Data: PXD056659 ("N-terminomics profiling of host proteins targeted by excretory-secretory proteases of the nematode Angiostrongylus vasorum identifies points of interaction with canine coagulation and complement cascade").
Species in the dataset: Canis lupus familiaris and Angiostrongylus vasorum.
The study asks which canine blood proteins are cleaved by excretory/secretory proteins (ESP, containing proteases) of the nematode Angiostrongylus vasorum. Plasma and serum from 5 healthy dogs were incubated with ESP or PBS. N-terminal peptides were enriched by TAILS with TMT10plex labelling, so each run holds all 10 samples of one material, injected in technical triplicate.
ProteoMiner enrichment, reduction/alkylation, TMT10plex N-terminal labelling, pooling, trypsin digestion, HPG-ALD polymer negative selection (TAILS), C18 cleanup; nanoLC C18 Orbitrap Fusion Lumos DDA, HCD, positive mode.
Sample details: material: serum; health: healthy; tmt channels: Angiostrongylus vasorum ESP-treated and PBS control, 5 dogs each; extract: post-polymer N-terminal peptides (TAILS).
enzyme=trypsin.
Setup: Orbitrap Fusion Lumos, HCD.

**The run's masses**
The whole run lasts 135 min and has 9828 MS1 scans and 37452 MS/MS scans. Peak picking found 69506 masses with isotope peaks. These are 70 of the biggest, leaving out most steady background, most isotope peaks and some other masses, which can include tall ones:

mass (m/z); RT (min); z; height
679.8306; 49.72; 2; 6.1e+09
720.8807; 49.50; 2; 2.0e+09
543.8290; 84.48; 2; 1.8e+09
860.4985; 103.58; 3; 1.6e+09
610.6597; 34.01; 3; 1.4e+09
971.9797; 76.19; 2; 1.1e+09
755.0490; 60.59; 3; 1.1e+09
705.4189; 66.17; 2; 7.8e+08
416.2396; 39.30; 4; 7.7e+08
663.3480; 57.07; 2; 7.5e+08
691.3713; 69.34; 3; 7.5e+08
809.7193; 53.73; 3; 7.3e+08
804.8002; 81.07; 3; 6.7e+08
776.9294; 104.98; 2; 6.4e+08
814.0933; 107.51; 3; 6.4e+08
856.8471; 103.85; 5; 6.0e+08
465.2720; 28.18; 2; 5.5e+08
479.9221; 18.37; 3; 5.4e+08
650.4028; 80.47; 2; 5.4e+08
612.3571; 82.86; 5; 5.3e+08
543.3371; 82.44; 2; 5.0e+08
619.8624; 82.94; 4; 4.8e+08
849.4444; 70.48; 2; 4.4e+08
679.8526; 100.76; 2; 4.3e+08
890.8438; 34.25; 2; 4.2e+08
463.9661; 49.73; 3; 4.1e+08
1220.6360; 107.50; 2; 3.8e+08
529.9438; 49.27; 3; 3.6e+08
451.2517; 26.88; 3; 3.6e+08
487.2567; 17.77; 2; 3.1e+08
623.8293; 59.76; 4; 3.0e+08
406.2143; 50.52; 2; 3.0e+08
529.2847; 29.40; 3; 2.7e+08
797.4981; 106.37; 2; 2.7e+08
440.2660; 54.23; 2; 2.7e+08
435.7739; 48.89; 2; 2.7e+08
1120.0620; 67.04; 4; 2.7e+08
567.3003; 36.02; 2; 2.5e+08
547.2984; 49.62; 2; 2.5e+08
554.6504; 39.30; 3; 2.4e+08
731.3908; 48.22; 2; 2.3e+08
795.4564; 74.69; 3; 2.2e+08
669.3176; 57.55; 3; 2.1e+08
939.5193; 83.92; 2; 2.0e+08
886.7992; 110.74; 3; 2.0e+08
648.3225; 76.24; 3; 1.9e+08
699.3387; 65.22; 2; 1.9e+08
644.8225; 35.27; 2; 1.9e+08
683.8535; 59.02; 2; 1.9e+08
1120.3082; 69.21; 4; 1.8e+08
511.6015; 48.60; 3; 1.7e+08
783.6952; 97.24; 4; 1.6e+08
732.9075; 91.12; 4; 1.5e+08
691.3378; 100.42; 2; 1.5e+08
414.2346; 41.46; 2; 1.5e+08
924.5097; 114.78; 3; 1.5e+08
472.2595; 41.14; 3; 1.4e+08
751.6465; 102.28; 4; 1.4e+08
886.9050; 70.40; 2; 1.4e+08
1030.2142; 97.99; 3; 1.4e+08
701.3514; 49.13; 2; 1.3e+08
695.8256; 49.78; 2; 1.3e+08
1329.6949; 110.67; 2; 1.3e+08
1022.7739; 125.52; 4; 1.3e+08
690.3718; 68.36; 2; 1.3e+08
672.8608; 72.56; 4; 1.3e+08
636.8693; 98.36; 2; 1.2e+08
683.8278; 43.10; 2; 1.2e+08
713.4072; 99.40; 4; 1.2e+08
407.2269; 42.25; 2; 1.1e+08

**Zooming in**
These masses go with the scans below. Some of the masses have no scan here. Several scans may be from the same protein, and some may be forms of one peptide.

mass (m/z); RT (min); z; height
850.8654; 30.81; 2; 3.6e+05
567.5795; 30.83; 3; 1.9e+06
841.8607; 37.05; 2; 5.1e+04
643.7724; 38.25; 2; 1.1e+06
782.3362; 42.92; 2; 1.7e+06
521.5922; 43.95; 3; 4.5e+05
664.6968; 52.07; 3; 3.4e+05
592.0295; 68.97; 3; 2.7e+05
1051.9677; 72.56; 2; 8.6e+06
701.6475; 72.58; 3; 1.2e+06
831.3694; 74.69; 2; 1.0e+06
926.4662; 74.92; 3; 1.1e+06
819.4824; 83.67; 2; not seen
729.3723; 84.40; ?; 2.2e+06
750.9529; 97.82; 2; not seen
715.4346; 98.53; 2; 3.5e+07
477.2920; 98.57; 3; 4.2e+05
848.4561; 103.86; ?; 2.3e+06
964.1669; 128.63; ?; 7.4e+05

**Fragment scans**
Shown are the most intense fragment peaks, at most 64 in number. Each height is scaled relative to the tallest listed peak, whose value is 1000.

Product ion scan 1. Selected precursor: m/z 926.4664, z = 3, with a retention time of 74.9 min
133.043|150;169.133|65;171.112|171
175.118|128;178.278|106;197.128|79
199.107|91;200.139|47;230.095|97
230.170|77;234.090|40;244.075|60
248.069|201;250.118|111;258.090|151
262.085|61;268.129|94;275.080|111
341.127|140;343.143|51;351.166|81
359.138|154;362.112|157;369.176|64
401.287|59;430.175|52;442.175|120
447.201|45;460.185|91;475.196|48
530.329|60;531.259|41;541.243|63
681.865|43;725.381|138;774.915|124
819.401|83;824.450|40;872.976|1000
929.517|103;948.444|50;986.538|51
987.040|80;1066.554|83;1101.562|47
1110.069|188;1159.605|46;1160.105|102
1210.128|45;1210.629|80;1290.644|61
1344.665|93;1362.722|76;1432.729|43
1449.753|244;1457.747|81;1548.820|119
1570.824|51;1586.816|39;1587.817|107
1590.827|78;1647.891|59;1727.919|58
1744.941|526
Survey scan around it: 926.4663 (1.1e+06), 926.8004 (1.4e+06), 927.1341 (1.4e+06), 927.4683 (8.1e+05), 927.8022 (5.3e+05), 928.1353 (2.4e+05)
Assignments: 175.118 y1, 401.287 y3, 530.329 y4, 819.401 y6, 948.444 y7, 1362.722 y9, 681.865 y9++, 1449.753 y10, 725.381 y10++, 1548.820 y11, 774.915 y11++, 1647.891 y12, 824.450 y12++, 1744.941 y13, 872.976 y13++, 929.517 y14++, 986.538 y15++, 1066.554 y16++, 1110.069 y17++, 1159.605 y18++, 1210.128 y19++, 199.107 b2, 359.138 b3, 460.185 b4, 1432.729 y10-NH3, 1727.919 y13-NH3, 1101.562 y17-NH3++, 341.127 b3-H2O, 442.175 b4-H2O, 541.243 b5-H2O, 171.112 a2, 169.133 int. PV-CO, 197.128 int. PV, 230.095 int. PC(cam)-CO, 234.090 int. C(cam)T-CO, 244.075 int. C(cam)T-H2O, 248.069 int. SC(cam), 258.090 int. PC(cam), 262.085 int. C(cam)T, 275.080 int. C(cam)N, 362.112 int. SC(cam)N, 475.196 int. SC(cam)NI, 133.043 Imm-C(cam), 230.170 cleaved tag, 987.040 y15++ M+1, 1160.105 y18++ M+1, 1210.629 y19++ M+1
Best match: TPC(cam)TVSC(cam)NIPVVSGK(tmt)EC(cam)EEIIR
Confidence: secure
From: Fibrinogen beta chain (FGB, A0A8C0SGZ1, Canis lupus)

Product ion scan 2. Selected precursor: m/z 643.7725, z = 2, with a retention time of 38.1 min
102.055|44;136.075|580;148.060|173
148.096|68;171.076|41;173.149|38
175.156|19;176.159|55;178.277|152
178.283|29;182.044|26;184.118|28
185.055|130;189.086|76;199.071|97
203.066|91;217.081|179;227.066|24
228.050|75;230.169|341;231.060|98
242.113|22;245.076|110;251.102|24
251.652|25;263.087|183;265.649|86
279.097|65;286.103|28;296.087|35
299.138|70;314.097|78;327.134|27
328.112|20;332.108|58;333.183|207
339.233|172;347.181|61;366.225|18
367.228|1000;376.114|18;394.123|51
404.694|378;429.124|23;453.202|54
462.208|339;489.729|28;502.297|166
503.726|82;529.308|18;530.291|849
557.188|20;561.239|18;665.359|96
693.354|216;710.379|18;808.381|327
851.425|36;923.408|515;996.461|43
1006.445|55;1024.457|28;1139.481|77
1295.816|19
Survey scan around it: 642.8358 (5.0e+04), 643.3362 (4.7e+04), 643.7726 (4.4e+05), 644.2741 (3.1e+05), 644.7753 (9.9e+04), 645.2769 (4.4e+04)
Assignments: 148.060 y1, 263.087 y2, 367.228 b1, 530.291 b2, 693.354 b3, 808.381 b4, 404.694 b4++, 923.408 b5, 462.208 b5++, 1024.457 b6, 1139.481 b7, 245.076 y2-H2O, 453.202 b5-H2O++, 1006.445 b6-H2O, 503.726 b6-H2O++, 561.239 b7-H2O++, 339.233 a1, 502.297 a2, 665.359 a3, 996.461 a6, 189.086 int. DT-CO, 199.071 int. DT-H2O, 203.066 int. DD-CO, 217.081 int. DT, 231.060 int. DD, 251.102 int. YD-CO, 279.097 int. YD, 299.138 int. YY-CO, 314.097 int. DDT-H2O, 327.134 int. YY, 332.108 int. DDT, 394.123 int. YDD, 557.188 int. YYDD, 102.055 Imm-E, 136.075 Imm-Y, 230.169 cleaved tag
Best match: (tmt)-HYYDDTDE
Confidence: secure
From: Fibrinogen beta chain (FGB, A0A8C0SGZ1, Canis lupus)

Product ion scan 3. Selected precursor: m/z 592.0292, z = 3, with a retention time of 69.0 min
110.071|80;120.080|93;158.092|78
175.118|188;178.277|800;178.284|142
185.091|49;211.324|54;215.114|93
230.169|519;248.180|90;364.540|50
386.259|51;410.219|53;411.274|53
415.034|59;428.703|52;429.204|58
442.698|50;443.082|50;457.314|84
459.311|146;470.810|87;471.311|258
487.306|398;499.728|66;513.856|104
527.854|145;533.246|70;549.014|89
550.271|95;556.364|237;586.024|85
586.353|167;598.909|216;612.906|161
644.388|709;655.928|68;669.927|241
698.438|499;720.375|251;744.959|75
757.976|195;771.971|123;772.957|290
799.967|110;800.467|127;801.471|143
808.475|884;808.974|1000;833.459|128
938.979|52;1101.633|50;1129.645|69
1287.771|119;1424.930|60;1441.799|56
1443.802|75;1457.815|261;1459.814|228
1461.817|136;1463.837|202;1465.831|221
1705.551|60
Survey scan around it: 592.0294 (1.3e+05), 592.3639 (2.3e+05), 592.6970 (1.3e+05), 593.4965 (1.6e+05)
Assignments: 175.118 y1, 550.271 y5, 720.375 y7, 833.459 y8, 1287.771 y10, 644.388 y10++, 549.014 y11+++, 487.306 b2, 471.311 b4++, 527.854 b5++, 556.364 b6++, 612.906 b7++, 669.927 b8++, 698.438 b9++, 771.971 b10++, 158.092 y1-NH3, 215.114 y2-NH3, 533.246 y5-NH3, 459.311 a2, 586.024 parent-H2O+++, 586.353 parent-NH3+++, 120.080 Imm-F, 230.169 cleaved tag
Best match: (ac)-SK(tmt)PK(tmt)IGINGFGR
Confidence: secure
From: Glyceraldehyde-3-phosphate dehydrogenase (A0A0K0DK12, Angiostrongylus cantonensis)

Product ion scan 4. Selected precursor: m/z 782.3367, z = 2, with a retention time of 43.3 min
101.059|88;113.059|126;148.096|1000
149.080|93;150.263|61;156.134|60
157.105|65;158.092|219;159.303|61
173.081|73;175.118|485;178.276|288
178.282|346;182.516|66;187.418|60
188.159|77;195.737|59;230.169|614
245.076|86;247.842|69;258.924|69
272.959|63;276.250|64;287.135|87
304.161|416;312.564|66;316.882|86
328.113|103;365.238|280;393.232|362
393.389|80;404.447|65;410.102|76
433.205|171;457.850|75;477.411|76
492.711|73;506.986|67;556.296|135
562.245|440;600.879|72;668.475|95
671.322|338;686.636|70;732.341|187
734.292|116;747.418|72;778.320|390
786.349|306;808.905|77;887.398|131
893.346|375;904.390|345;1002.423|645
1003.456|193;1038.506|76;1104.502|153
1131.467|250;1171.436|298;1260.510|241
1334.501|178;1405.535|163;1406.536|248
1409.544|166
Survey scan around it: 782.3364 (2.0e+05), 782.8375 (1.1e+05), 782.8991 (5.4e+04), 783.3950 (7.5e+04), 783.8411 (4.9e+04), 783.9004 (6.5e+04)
Assignments: 175.118 y1, 304.161 y2, 433.205 y3, 562.245 y4, 778.320 y6, 893.346 y7, 1171.436 y9, 393.232 b1, 556.296 b2, 671.322 b3, 786.349 b4, 887.398 b5, 1002.423 b6, 1131.467 b7, 1260.510 b8, 158.092 y1-NH3, 287.135 y2-NH3, 365.238 a1, 245.076 int. DE, 230.169 cleaved tag
Best match: (tmt)-YYDDTDEEER
Confidence: secure
From: Fibrinogen beta chain (FGB, A0A8C0SGZ1, Canis lupus)

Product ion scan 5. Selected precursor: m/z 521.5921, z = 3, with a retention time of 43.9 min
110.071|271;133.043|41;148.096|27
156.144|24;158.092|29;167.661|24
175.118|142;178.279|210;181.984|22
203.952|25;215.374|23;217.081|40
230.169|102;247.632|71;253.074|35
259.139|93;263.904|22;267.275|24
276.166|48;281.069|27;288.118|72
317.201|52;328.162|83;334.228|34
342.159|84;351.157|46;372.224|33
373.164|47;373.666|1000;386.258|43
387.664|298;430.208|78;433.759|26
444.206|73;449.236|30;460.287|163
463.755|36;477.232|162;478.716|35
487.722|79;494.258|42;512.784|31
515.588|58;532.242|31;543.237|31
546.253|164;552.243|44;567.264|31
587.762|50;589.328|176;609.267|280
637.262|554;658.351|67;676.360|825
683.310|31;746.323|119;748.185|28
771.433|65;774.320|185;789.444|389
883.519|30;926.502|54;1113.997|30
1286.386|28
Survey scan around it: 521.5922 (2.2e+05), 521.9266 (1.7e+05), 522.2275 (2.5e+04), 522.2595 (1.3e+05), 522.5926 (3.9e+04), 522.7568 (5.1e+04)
Assignments: 175.118 y1, 276.166 y2, 460.287 y4, 589.328 y5, 676.360 y6, 789.444 y7, 926.502 y8, 463.755 y8++, 317.201 b1, 477.232 b2, 637.262 b3, 774.320 b4, 387.664 b4++, 444.206 b5++, 487.722 b6++, 552.243 b7++, 587.762 b8++, 158.092 y1-NH3, 259.139 y2-NH3, 372.224 y3-NH3, 658.351 y6-H2O, 771.433 y7-H2O, 478.716 b6-H2O++, 543.237 b7-H2O++, 449.236 a2, 609.267 a3, 746.323 a4, 515.588 parent-H2O+++, 217.081 int. SE, 288.118 int. SEA, 110.071 Imm-H, 133.043 Imm-C(cam), 230.169 cleaved tag
Best match: (tmt)-SC(cam)C(cam)HLSEALTR
Confidence: secure
From: Complement C3 (LOC484960, A0A8C0P4C6, Canis lupus)

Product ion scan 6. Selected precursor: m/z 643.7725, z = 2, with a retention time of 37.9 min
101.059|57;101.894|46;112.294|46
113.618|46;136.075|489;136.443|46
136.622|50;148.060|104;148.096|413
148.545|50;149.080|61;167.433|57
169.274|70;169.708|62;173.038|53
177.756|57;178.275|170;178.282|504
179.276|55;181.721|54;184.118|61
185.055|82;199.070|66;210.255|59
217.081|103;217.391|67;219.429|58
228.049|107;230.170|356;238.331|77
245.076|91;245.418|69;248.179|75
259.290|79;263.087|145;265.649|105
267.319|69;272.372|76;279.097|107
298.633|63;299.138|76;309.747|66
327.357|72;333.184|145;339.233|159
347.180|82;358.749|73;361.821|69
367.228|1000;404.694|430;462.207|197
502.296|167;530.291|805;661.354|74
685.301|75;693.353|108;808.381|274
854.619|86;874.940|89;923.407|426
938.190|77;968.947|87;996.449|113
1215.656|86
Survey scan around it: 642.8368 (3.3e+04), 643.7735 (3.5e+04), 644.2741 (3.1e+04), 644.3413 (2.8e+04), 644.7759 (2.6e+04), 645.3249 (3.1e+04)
The same precursor as scan 2 and at about the same time. The peaks in common include that scan's b2, b3, b4, b4++, b5, b5++, y1 and y2.
Assignments: 148.060 y1, 263.087 y2, 367.228 b1, 530.291 b2, 693.353 b3, 808.381 b4, 404.694 b4++, 923.407 b5, 462.207 b5++, 245.076 y2-H2O, 339.233 a1, 502.296 a2, 199.070 int. DT-H2O, 217.081 int. DT, 279.097 int. YD, 136.075 Imm-Y, 230.170 cleaved tag
Best match: (tmt)-HYYDDTDE
Confidence: secure
From: Fibrinogen beta chain (FGB, A0A8C0SGZ1, Canis lupus)

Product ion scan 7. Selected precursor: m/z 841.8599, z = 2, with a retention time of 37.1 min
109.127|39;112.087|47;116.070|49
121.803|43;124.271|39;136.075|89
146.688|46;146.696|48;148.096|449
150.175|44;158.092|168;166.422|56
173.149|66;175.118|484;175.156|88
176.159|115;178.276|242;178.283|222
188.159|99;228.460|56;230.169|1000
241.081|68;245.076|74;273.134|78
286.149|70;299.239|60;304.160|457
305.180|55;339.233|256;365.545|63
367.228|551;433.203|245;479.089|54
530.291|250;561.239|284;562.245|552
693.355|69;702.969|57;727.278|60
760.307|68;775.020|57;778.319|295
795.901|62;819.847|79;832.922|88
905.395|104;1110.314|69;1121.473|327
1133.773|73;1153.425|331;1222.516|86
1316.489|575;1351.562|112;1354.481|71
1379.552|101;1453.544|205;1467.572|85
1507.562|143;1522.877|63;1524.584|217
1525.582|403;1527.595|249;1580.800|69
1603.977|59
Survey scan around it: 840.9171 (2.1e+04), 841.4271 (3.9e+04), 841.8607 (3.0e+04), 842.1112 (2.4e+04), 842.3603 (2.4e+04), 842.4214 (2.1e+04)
Assignments: 175.118 y1, 304.160 y2, 433.203 y3, 562.245 y4, 778.319 y6, 1153.425 y9, 1316.489 y10, 367.228 b1, 530.291 b2, 693.355 b3, 905.395 b5, 1121.473 b7, 561.239 b7++, 1379.552 b9, 158.092 y1-NH3, 286.149 y2-H2O, 760.307 y6-H2O, 339.233 a1, 1351.562 a9, 245.076 int. DE, 112.087 Imm-R-NH3, 136.075 Imm-Y, 230.169 cleaved tag
Best match: (tmt)-HYYD(-h2o)DTDEEER
Confidence: uncertain
Other candidates: (tmt)-HYYDD(-h2o)TDEEER - uncertain
Positional isomers that this scan does not fully resolve.
From: Fibrinogen beta chain (FGB, A0A8C0SGZ1, Canis lupus)

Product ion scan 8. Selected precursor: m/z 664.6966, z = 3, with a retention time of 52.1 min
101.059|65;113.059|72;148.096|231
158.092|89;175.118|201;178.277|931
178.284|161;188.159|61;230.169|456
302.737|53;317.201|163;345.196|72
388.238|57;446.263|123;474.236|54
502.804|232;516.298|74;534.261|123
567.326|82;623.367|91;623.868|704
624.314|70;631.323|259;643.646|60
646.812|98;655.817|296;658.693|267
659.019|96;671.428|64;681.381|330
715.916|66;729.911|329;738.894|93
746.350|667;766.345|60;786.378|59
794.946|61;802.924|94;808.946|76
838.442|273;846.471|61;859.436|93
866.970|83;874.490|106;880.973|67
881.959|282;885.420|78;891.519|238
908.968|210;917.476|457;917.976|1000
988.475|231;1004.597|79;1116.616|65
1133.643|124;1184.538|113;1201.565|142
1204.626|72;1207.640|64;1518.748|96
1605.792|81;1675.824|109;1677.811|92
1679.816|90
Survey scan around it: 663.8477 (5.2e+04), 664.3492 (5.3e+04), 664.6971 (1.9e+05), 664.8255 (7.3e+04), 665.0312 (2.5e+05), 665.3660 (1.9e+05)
Assignments: 175.118 y1, 534.261 y6, 891.519 y7, 446.263 y7++, 1004.597 y8, 502.804 y8++, 1133.643 y9, 567.326 y9++, 623.868 y10++, 681.381 y11++, 738.894 y12++, 802.924 y13++, 838.442 y14++, 317.201 b1, 388.238 b2, 516.298 b3, 631.323 b4, 746.350 b5, 859.436 b6, 988.475 b7, 729.911 b9++, 808.946 b11++, 880.973 b13++, 158.092 y1-NH3, 874.490 y7-NH3, 1116.616 y9-NH3, 658.693 parent-H2O+++, 659.019 parent-NH3+++, 671.428 int. EIK(tmt)A, 230.169 cleaved tag
Best match: (tmt)-SAQDDIEIK(tmt)ASGSGR
Confidence: secure
From: Complement C3 (LOC484960, A0A8C0P4C6, Canis lupus)

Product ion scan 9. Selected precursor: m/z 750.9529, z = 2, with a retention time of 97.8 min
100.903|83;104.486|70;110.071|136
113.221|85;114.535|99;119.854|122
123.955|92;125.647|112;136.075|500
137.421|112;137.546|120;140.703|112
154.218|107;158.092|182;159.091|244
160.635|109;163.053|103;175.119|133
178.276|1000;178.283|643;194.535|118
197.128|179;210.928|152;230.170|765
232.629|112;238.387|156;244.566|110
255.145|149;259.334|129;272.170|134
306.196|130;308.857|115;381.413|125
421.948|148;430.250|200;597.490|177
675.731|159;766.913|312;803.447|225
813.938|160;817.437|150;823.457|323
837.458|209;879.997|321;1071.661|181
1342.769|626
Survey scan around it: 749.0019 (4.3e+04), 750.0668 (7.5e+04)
Assignments: 175.119 y1, 272.170 y2, 1071.661 y9, 430.250 b2, 803.447 b5, 158.092 y1-NH3, 255.145 y2-NH3, 136.075 Imm-Y, 230.170 cleaved tag
Best match: (tmt)-AEPLYILVTPR
Confidence: favoured
From: Complement C3 (LOC484960, A0A8C0P4C6, Canis lupus), if the peptide is right

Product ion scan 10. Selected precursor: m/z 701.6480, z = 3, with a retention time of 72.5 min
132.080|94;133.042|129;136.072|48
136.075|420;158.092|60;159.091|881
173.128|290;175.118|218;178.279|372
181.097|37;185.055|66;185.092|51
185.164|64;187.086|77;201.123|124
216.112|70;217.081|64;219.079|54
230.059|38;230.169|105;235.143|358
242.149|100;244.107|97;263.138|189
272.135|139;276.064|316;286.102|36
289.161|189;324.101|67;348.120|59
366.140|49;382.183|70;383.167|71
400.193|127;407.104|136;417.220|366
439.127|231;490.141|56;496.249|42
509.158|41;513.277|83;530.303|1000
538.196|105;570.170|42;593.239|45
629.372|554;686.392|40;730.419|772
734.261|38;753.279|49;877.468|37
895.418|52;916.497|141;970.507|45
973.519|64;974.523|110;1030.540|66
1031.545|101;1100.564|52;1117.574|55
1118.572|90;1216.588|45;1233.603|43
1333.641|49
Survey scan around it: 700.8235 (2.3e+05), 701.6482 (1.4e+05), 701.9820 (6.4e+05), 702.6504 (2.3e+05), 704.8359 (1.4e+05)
Assignments: 175.118 y1, 289.161 y2, 417.220 y3, 530.303 y4, 629.372 y5, 730.419 y6, 916.497 y7, 973.519 y8, 1030.540 y9, 1117.574 y10, 1333.641 y12, 263.138 b2, 538.196 b4, 158.092 y1-NH3, 272.135 y2-NH3, 400.193 y3-NH3, 513.277 y4-NH3, 235.143 a2, 173.128 int. TV-CO, 201.123 int. TV, 216.112 int. GW-CO, 217.081 int. TD, 242.149 int. IQ, 244.107 int. GW, 276.064 int. C(cam)D, 324.101 int. YC(cam), 348.120 int. DMT, 407.104 int. C(cam)DM, 439.127 int. YC(cam)D, 570.170 int. YC(cam)DM, 133.042 Imm-C(cam), 136.075 Imm-Y, 159.091 Imm-W
Best match: VYC(cam)DMTTDSGGWTVIQNR
Confidence: secure
From: Fibrinogen beta chain (FGB, A0A8C0SGZ1, Canis lupus)

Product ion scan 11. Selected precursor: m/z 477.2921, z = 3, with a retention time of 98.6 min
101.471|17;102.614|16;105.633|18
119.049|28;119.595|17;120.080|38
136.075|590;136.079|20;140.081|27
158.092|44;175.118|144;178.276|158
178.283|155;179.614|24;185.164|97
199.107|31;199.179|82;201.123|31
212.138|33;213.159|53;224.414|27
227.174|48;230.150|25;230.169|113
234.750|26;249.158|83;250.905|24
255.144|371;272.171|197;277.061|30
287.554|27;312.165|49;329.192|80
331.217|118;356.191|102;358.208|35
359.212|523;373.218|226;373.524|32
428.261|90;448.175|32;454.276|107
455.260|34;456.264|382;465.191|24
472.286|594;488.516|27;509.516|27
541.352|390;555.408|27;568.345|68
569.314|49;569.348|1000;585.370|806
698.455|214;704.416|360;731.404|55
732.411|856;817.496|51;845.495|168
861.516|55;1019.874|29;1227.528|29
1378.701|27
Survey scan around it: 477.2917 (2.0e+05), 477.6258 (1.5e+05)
Assignments: 175.118 y1, 272.171 y2, 373.218 y3, 472.286 y4, 585.370 y5, 698.455 y6, 861.516 y7, 359.212 b1, 456.264 b2, 569.348 b3, 732.411 b4, 845.495 b5, 158.092 y1-NH3, 255.144 y2-NH3, 356.191 y3-NH3, 454.276 y4-H2O, 455.260 y4-NH3, 568.345 y5-NH3, 331.217 a1, 541.352 a3, 704.416 a4, 817.496 a5, 185.164 int. LV-CO, 199.107 int. TP, 199.179 int. IL-CO, 201.123 int. VT, 213.159 int. LV, 227.174 int. IL, 136.075 Imm-Y, 230.169 cleaved tag
Best match: (tmt)-EPLYILVTPR
Confidence: secure
From: Complement C3 (LOC484960, A0A8C0P4C6, Canis lupus)

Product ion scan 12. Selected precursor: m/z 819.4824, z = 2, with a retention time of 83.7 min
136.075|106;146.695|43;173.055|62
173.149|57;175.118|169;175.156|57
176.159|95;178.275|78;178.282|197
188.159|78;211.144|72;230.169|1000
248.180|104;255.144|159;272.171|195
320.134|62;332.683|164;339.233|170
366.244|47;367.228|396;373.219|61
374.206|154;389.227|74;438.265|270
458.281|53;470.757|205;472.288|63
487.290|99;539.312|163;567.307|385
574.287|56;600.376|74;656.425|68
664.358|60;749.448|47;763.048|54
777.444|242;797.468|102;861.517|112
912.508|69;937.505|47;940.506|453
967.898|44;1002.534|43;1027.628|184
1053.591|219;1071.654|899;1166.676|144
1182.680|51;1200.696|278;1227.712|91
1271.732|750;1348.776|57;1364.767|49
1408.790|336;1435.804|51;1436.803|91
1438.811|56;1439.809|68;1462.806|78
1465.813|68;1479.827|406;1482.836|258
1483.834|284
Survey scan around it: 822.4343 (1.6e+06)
Against scan 11, this peptide measures about 208.10 Da heavier. The peaks in common include scan 11's y1, y2, y3, y4 and y7. Shifted by that mass: that scan's b1 to 567.307 (b3 here), b2 to 664.358 (b4 here), b3 to 777.444 (b5 here), b4 to 940.506 (b6 here), b5 to 1053.591 (b7 here).
Assignments: 175.118 y1, 272.171 y2, 373.219 y3, 472.288 y4, 861.517 y7, 1071.654 y9, 1200.696 y10, 1271.732 y11, 367.228 b1, 438.265 b2, 567.307 b3, 664.358 b4, 777.444 b5, 940.506 b6, 470.757 b6++, 1053.591 b7, 1166.676 b8, 255.144 y2-NH3, 1182.680 y10-H2O, 1348.776 b10-H2O, 339.233 a1, 539.312 a3, 749.448 a5, 912.508 a6, 211.144 int. PL, 374.206 int. PLY, 487.290 int. PLYI, 600.376 int. PLYIL, 136.075 Imm-Y, 230.169 cleaved tag
Best match: (tmt)-HAEPLYILVTPR
Confidence: secure
From: Complement C3 (LOC484960, A0A8C0P4C6, Canis lupus)

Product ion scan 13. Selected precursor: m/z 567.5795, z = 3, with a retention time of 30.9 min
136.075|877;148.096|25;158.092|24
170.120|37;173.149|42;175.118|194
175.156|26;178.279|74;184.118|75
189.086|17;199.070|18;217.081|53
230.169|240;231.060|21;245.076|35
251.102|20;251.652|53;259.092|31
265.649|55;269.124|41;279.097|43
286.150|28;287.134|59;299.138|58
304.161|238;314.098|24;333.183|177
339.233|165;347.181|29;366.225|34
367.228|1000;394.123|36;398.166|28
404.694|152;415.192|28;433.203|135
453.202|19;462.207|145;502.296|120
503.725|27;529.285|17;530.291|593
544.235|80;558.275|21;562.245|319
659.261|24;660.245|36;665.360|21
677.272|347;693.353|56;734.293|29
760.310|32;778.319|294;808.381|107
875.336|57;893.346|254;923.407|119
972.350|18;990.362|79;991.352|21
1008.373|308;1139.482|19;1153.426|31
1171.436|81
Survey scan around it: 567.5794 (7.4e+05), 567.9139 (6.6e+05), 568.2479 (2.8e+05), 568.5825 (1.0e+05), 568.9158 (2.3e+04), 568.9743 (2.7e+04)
Compared with scan 4, this peptide measures about 137.06 Da heavier. Recurring here: scan 4's y1, y2, y3, y4, y6, y7 and y9. Moved by the same mass: that scan's b1 to 530.291 (b2 here), b2 to 693.353 (b3 here), b3 to 808.381 (b4 here), b4 to 923.407 (b5 here), b6 to 1139.482 (b7 here).
Assignments: 175.118 y1, 304.161 y2, 433.203 y3, 562.245 y4, 677.272 y5, 778.319 y6, 893.346 y7, 1008.373 y8, 1171.436 y9, 367.228 b1, 184.118 b1++, 530.291 b2, 265.649 b2++, 693.353 b3, 347.181 b3++, 808.381 b4, 404.694 b4++, 923.407 b5, 462.207 b5++, 1139.482 b7, 158.092 y1-NH3, 286.150 y2-H2O, 287.134 y2-NH3, 415.192 y3-H2O, 544.235 y4-H2O, 659.261 y5-H2O, 660.245 y5-NH3, 760.310 y6-H2O, 875.336 y7-H2O, 990.362 y8-H2O, 991.352 y8-NH3, 1153.426 y9-H2O, 453.202 b5-H2O++, 503.725 b6-H2O++, 339.233 a1, 502.296 a2, 665.360 a3, 189.086 int. DT-CO, 199.070 int. DT-H2O, 217.081 int. DT, 231.060 int. DD, 245.076 int. DE, 251.102 int. YD-CO, 259.092 int. EE, 279.097 int. YD, 394.123 int. YDD, 136.075 Imm-Y, 230.169 cleaved tag
Best match: (tmt)-HYYDDTDEEER
Confidence: secure
From: Fibrinogen beta chain (FGB, A0A8C0SGZ1, Canis lupus)

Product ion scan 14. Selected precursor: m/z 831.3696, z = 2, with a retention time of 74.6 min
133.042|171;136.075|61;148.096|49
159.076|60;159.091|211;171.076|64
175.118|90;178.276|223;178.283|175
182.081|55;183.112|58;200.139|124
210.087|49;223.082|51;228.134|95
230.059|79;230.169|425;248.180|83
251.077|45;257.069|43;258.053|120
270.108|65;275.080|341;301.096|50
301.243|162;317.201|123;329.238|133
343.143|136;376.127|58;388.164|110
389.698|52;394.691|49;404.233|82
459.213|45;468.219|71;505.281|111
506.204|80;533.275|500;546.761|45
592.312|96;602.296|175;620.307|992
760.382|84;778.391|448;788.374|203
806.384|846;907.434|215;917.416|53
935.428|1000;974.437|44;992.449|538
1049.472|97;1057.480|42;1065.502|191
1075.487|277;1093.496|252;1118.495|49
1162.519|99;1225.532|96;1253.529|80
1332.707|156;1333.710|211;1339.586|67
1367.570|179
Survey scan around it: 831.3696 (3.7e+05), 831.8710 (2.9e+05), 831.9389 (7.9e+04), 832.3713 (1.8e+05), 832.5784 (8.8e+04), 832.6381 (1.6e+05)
Assignments: 182.081 y1, 317.201 b1, 404.233 b2, 533.275 b3, 620.307 b4, 806.384 b5, 935.428 b6, 992.449 b7, 1093.496 b8, 1253.529 b9, 1367.570 b10, 602.296 b4-H2O, 788.374 b5-H2O, 917.416 b6-H2O, 974.437 b7-H2O, 1075.487 b8-H2O, 505.281 a3, 592.312 a4, 778.391 a5, 907.434 a6, 1065.502 a8, 1225.532 a9, 159.076 int. GT, 200.139 int. NL-CO, 228.134 int. NL, 275.080 int. C(cam)N, 376.127 int. TC(cam)N, 388.164 int. C(cam)NL, 133.042 Imm-C(cam), 136.075 Imm-Y, 159.091 Imm-W, 230.169 cleaved tag
Best match: (tmt)-SSESWEGTC(cam)NLY
Confidence: secure
From: Complement C3 (LOC484960, A0A8C0P4C6, Canis lupus)

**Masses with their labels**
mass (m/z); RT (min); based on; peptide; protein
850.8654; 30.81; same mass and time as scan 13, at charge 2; (tmt)-HYYDDTDEEER; FGB
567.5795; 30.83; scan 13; (tmt)-HYYDDTDEEER; FGB
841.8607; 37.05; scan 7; (tmt)-HYYD(-h2o)DTDEEER (site uncertain); FGB
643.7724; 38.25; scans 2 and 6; (tmt)-HYYDDTDE; FGB
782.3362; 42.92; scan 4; (tmt)-YYDDTDEEER; FGB
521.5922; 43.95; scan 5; (tmt)-SC(cam)C(cam)HLSEALTR; Complement C3 (A0A8C0P4C6)
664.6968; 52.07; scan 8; (tmt)-SAQDDIEIK(tmt)ASGSGR; Complement C3 (A0A8C0P4C6)
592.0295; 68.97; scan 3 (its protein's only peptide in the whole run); (ac)-SK(tmt)PK(tmt)IGINGFGR; Glyceraldehyde-3-phosphate dehydrogenase (A0A0K0DK12) (rests on one peptide)
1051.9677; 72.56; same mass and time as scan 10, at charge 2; VYC(cam)DMTTDSGGWTVIQNR; FGB
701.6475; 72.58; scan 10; VYC(cam)DMTTDSGGWTVIQNR; FGB
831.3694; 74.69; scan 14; (tmt)-SSESWEGTC(cam)NLY; Complement C3 (A0A8C0P4C6)
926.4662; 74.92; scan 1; TPC(cam)TVSC(cam)NIPVVSGK(tmt)EC(cam)EEIIR; FGB
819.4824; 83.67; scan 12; (tmt)-HAEPLYILVTPR; Complement C3 (A0A8C0P4C6)
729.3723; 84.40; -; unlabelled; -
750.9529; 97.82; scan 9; (tmt)-AEPLYILVTPR (uncertain); Complement C3 (A0A8C0P4C6), if the peptide is right
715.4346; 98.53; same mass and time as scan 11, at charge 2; (tmt)-EPLYILVTPR; Complement C3 (A0A8C0P4C6)
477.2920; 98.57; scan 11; (tmt)-EPLYILVTPR; Complement C3 (A0A8C0P4C6)
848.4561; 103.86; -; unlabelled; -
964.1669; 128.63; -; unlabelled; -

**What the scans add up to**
- Scans 1, 2, 4, 6, 7, 10 and 13: 5 peptides of Fibrinogen beta chain (FGB, A0A8C0SGZ1, Canis lupus). These scans cover residues 30-40, 229-250 and 272-289 of its 495 residues.
- Scans 5, 8, 11, 12 and 14: 5 peptides of Complement C3 (LOC484960, A0A8C0P4C6, Canis lupus). These scans cover residues 20-31, 731-741, 1327-1341 and 1353-1364 of its 1662 residues. Scan 9 may belong here too.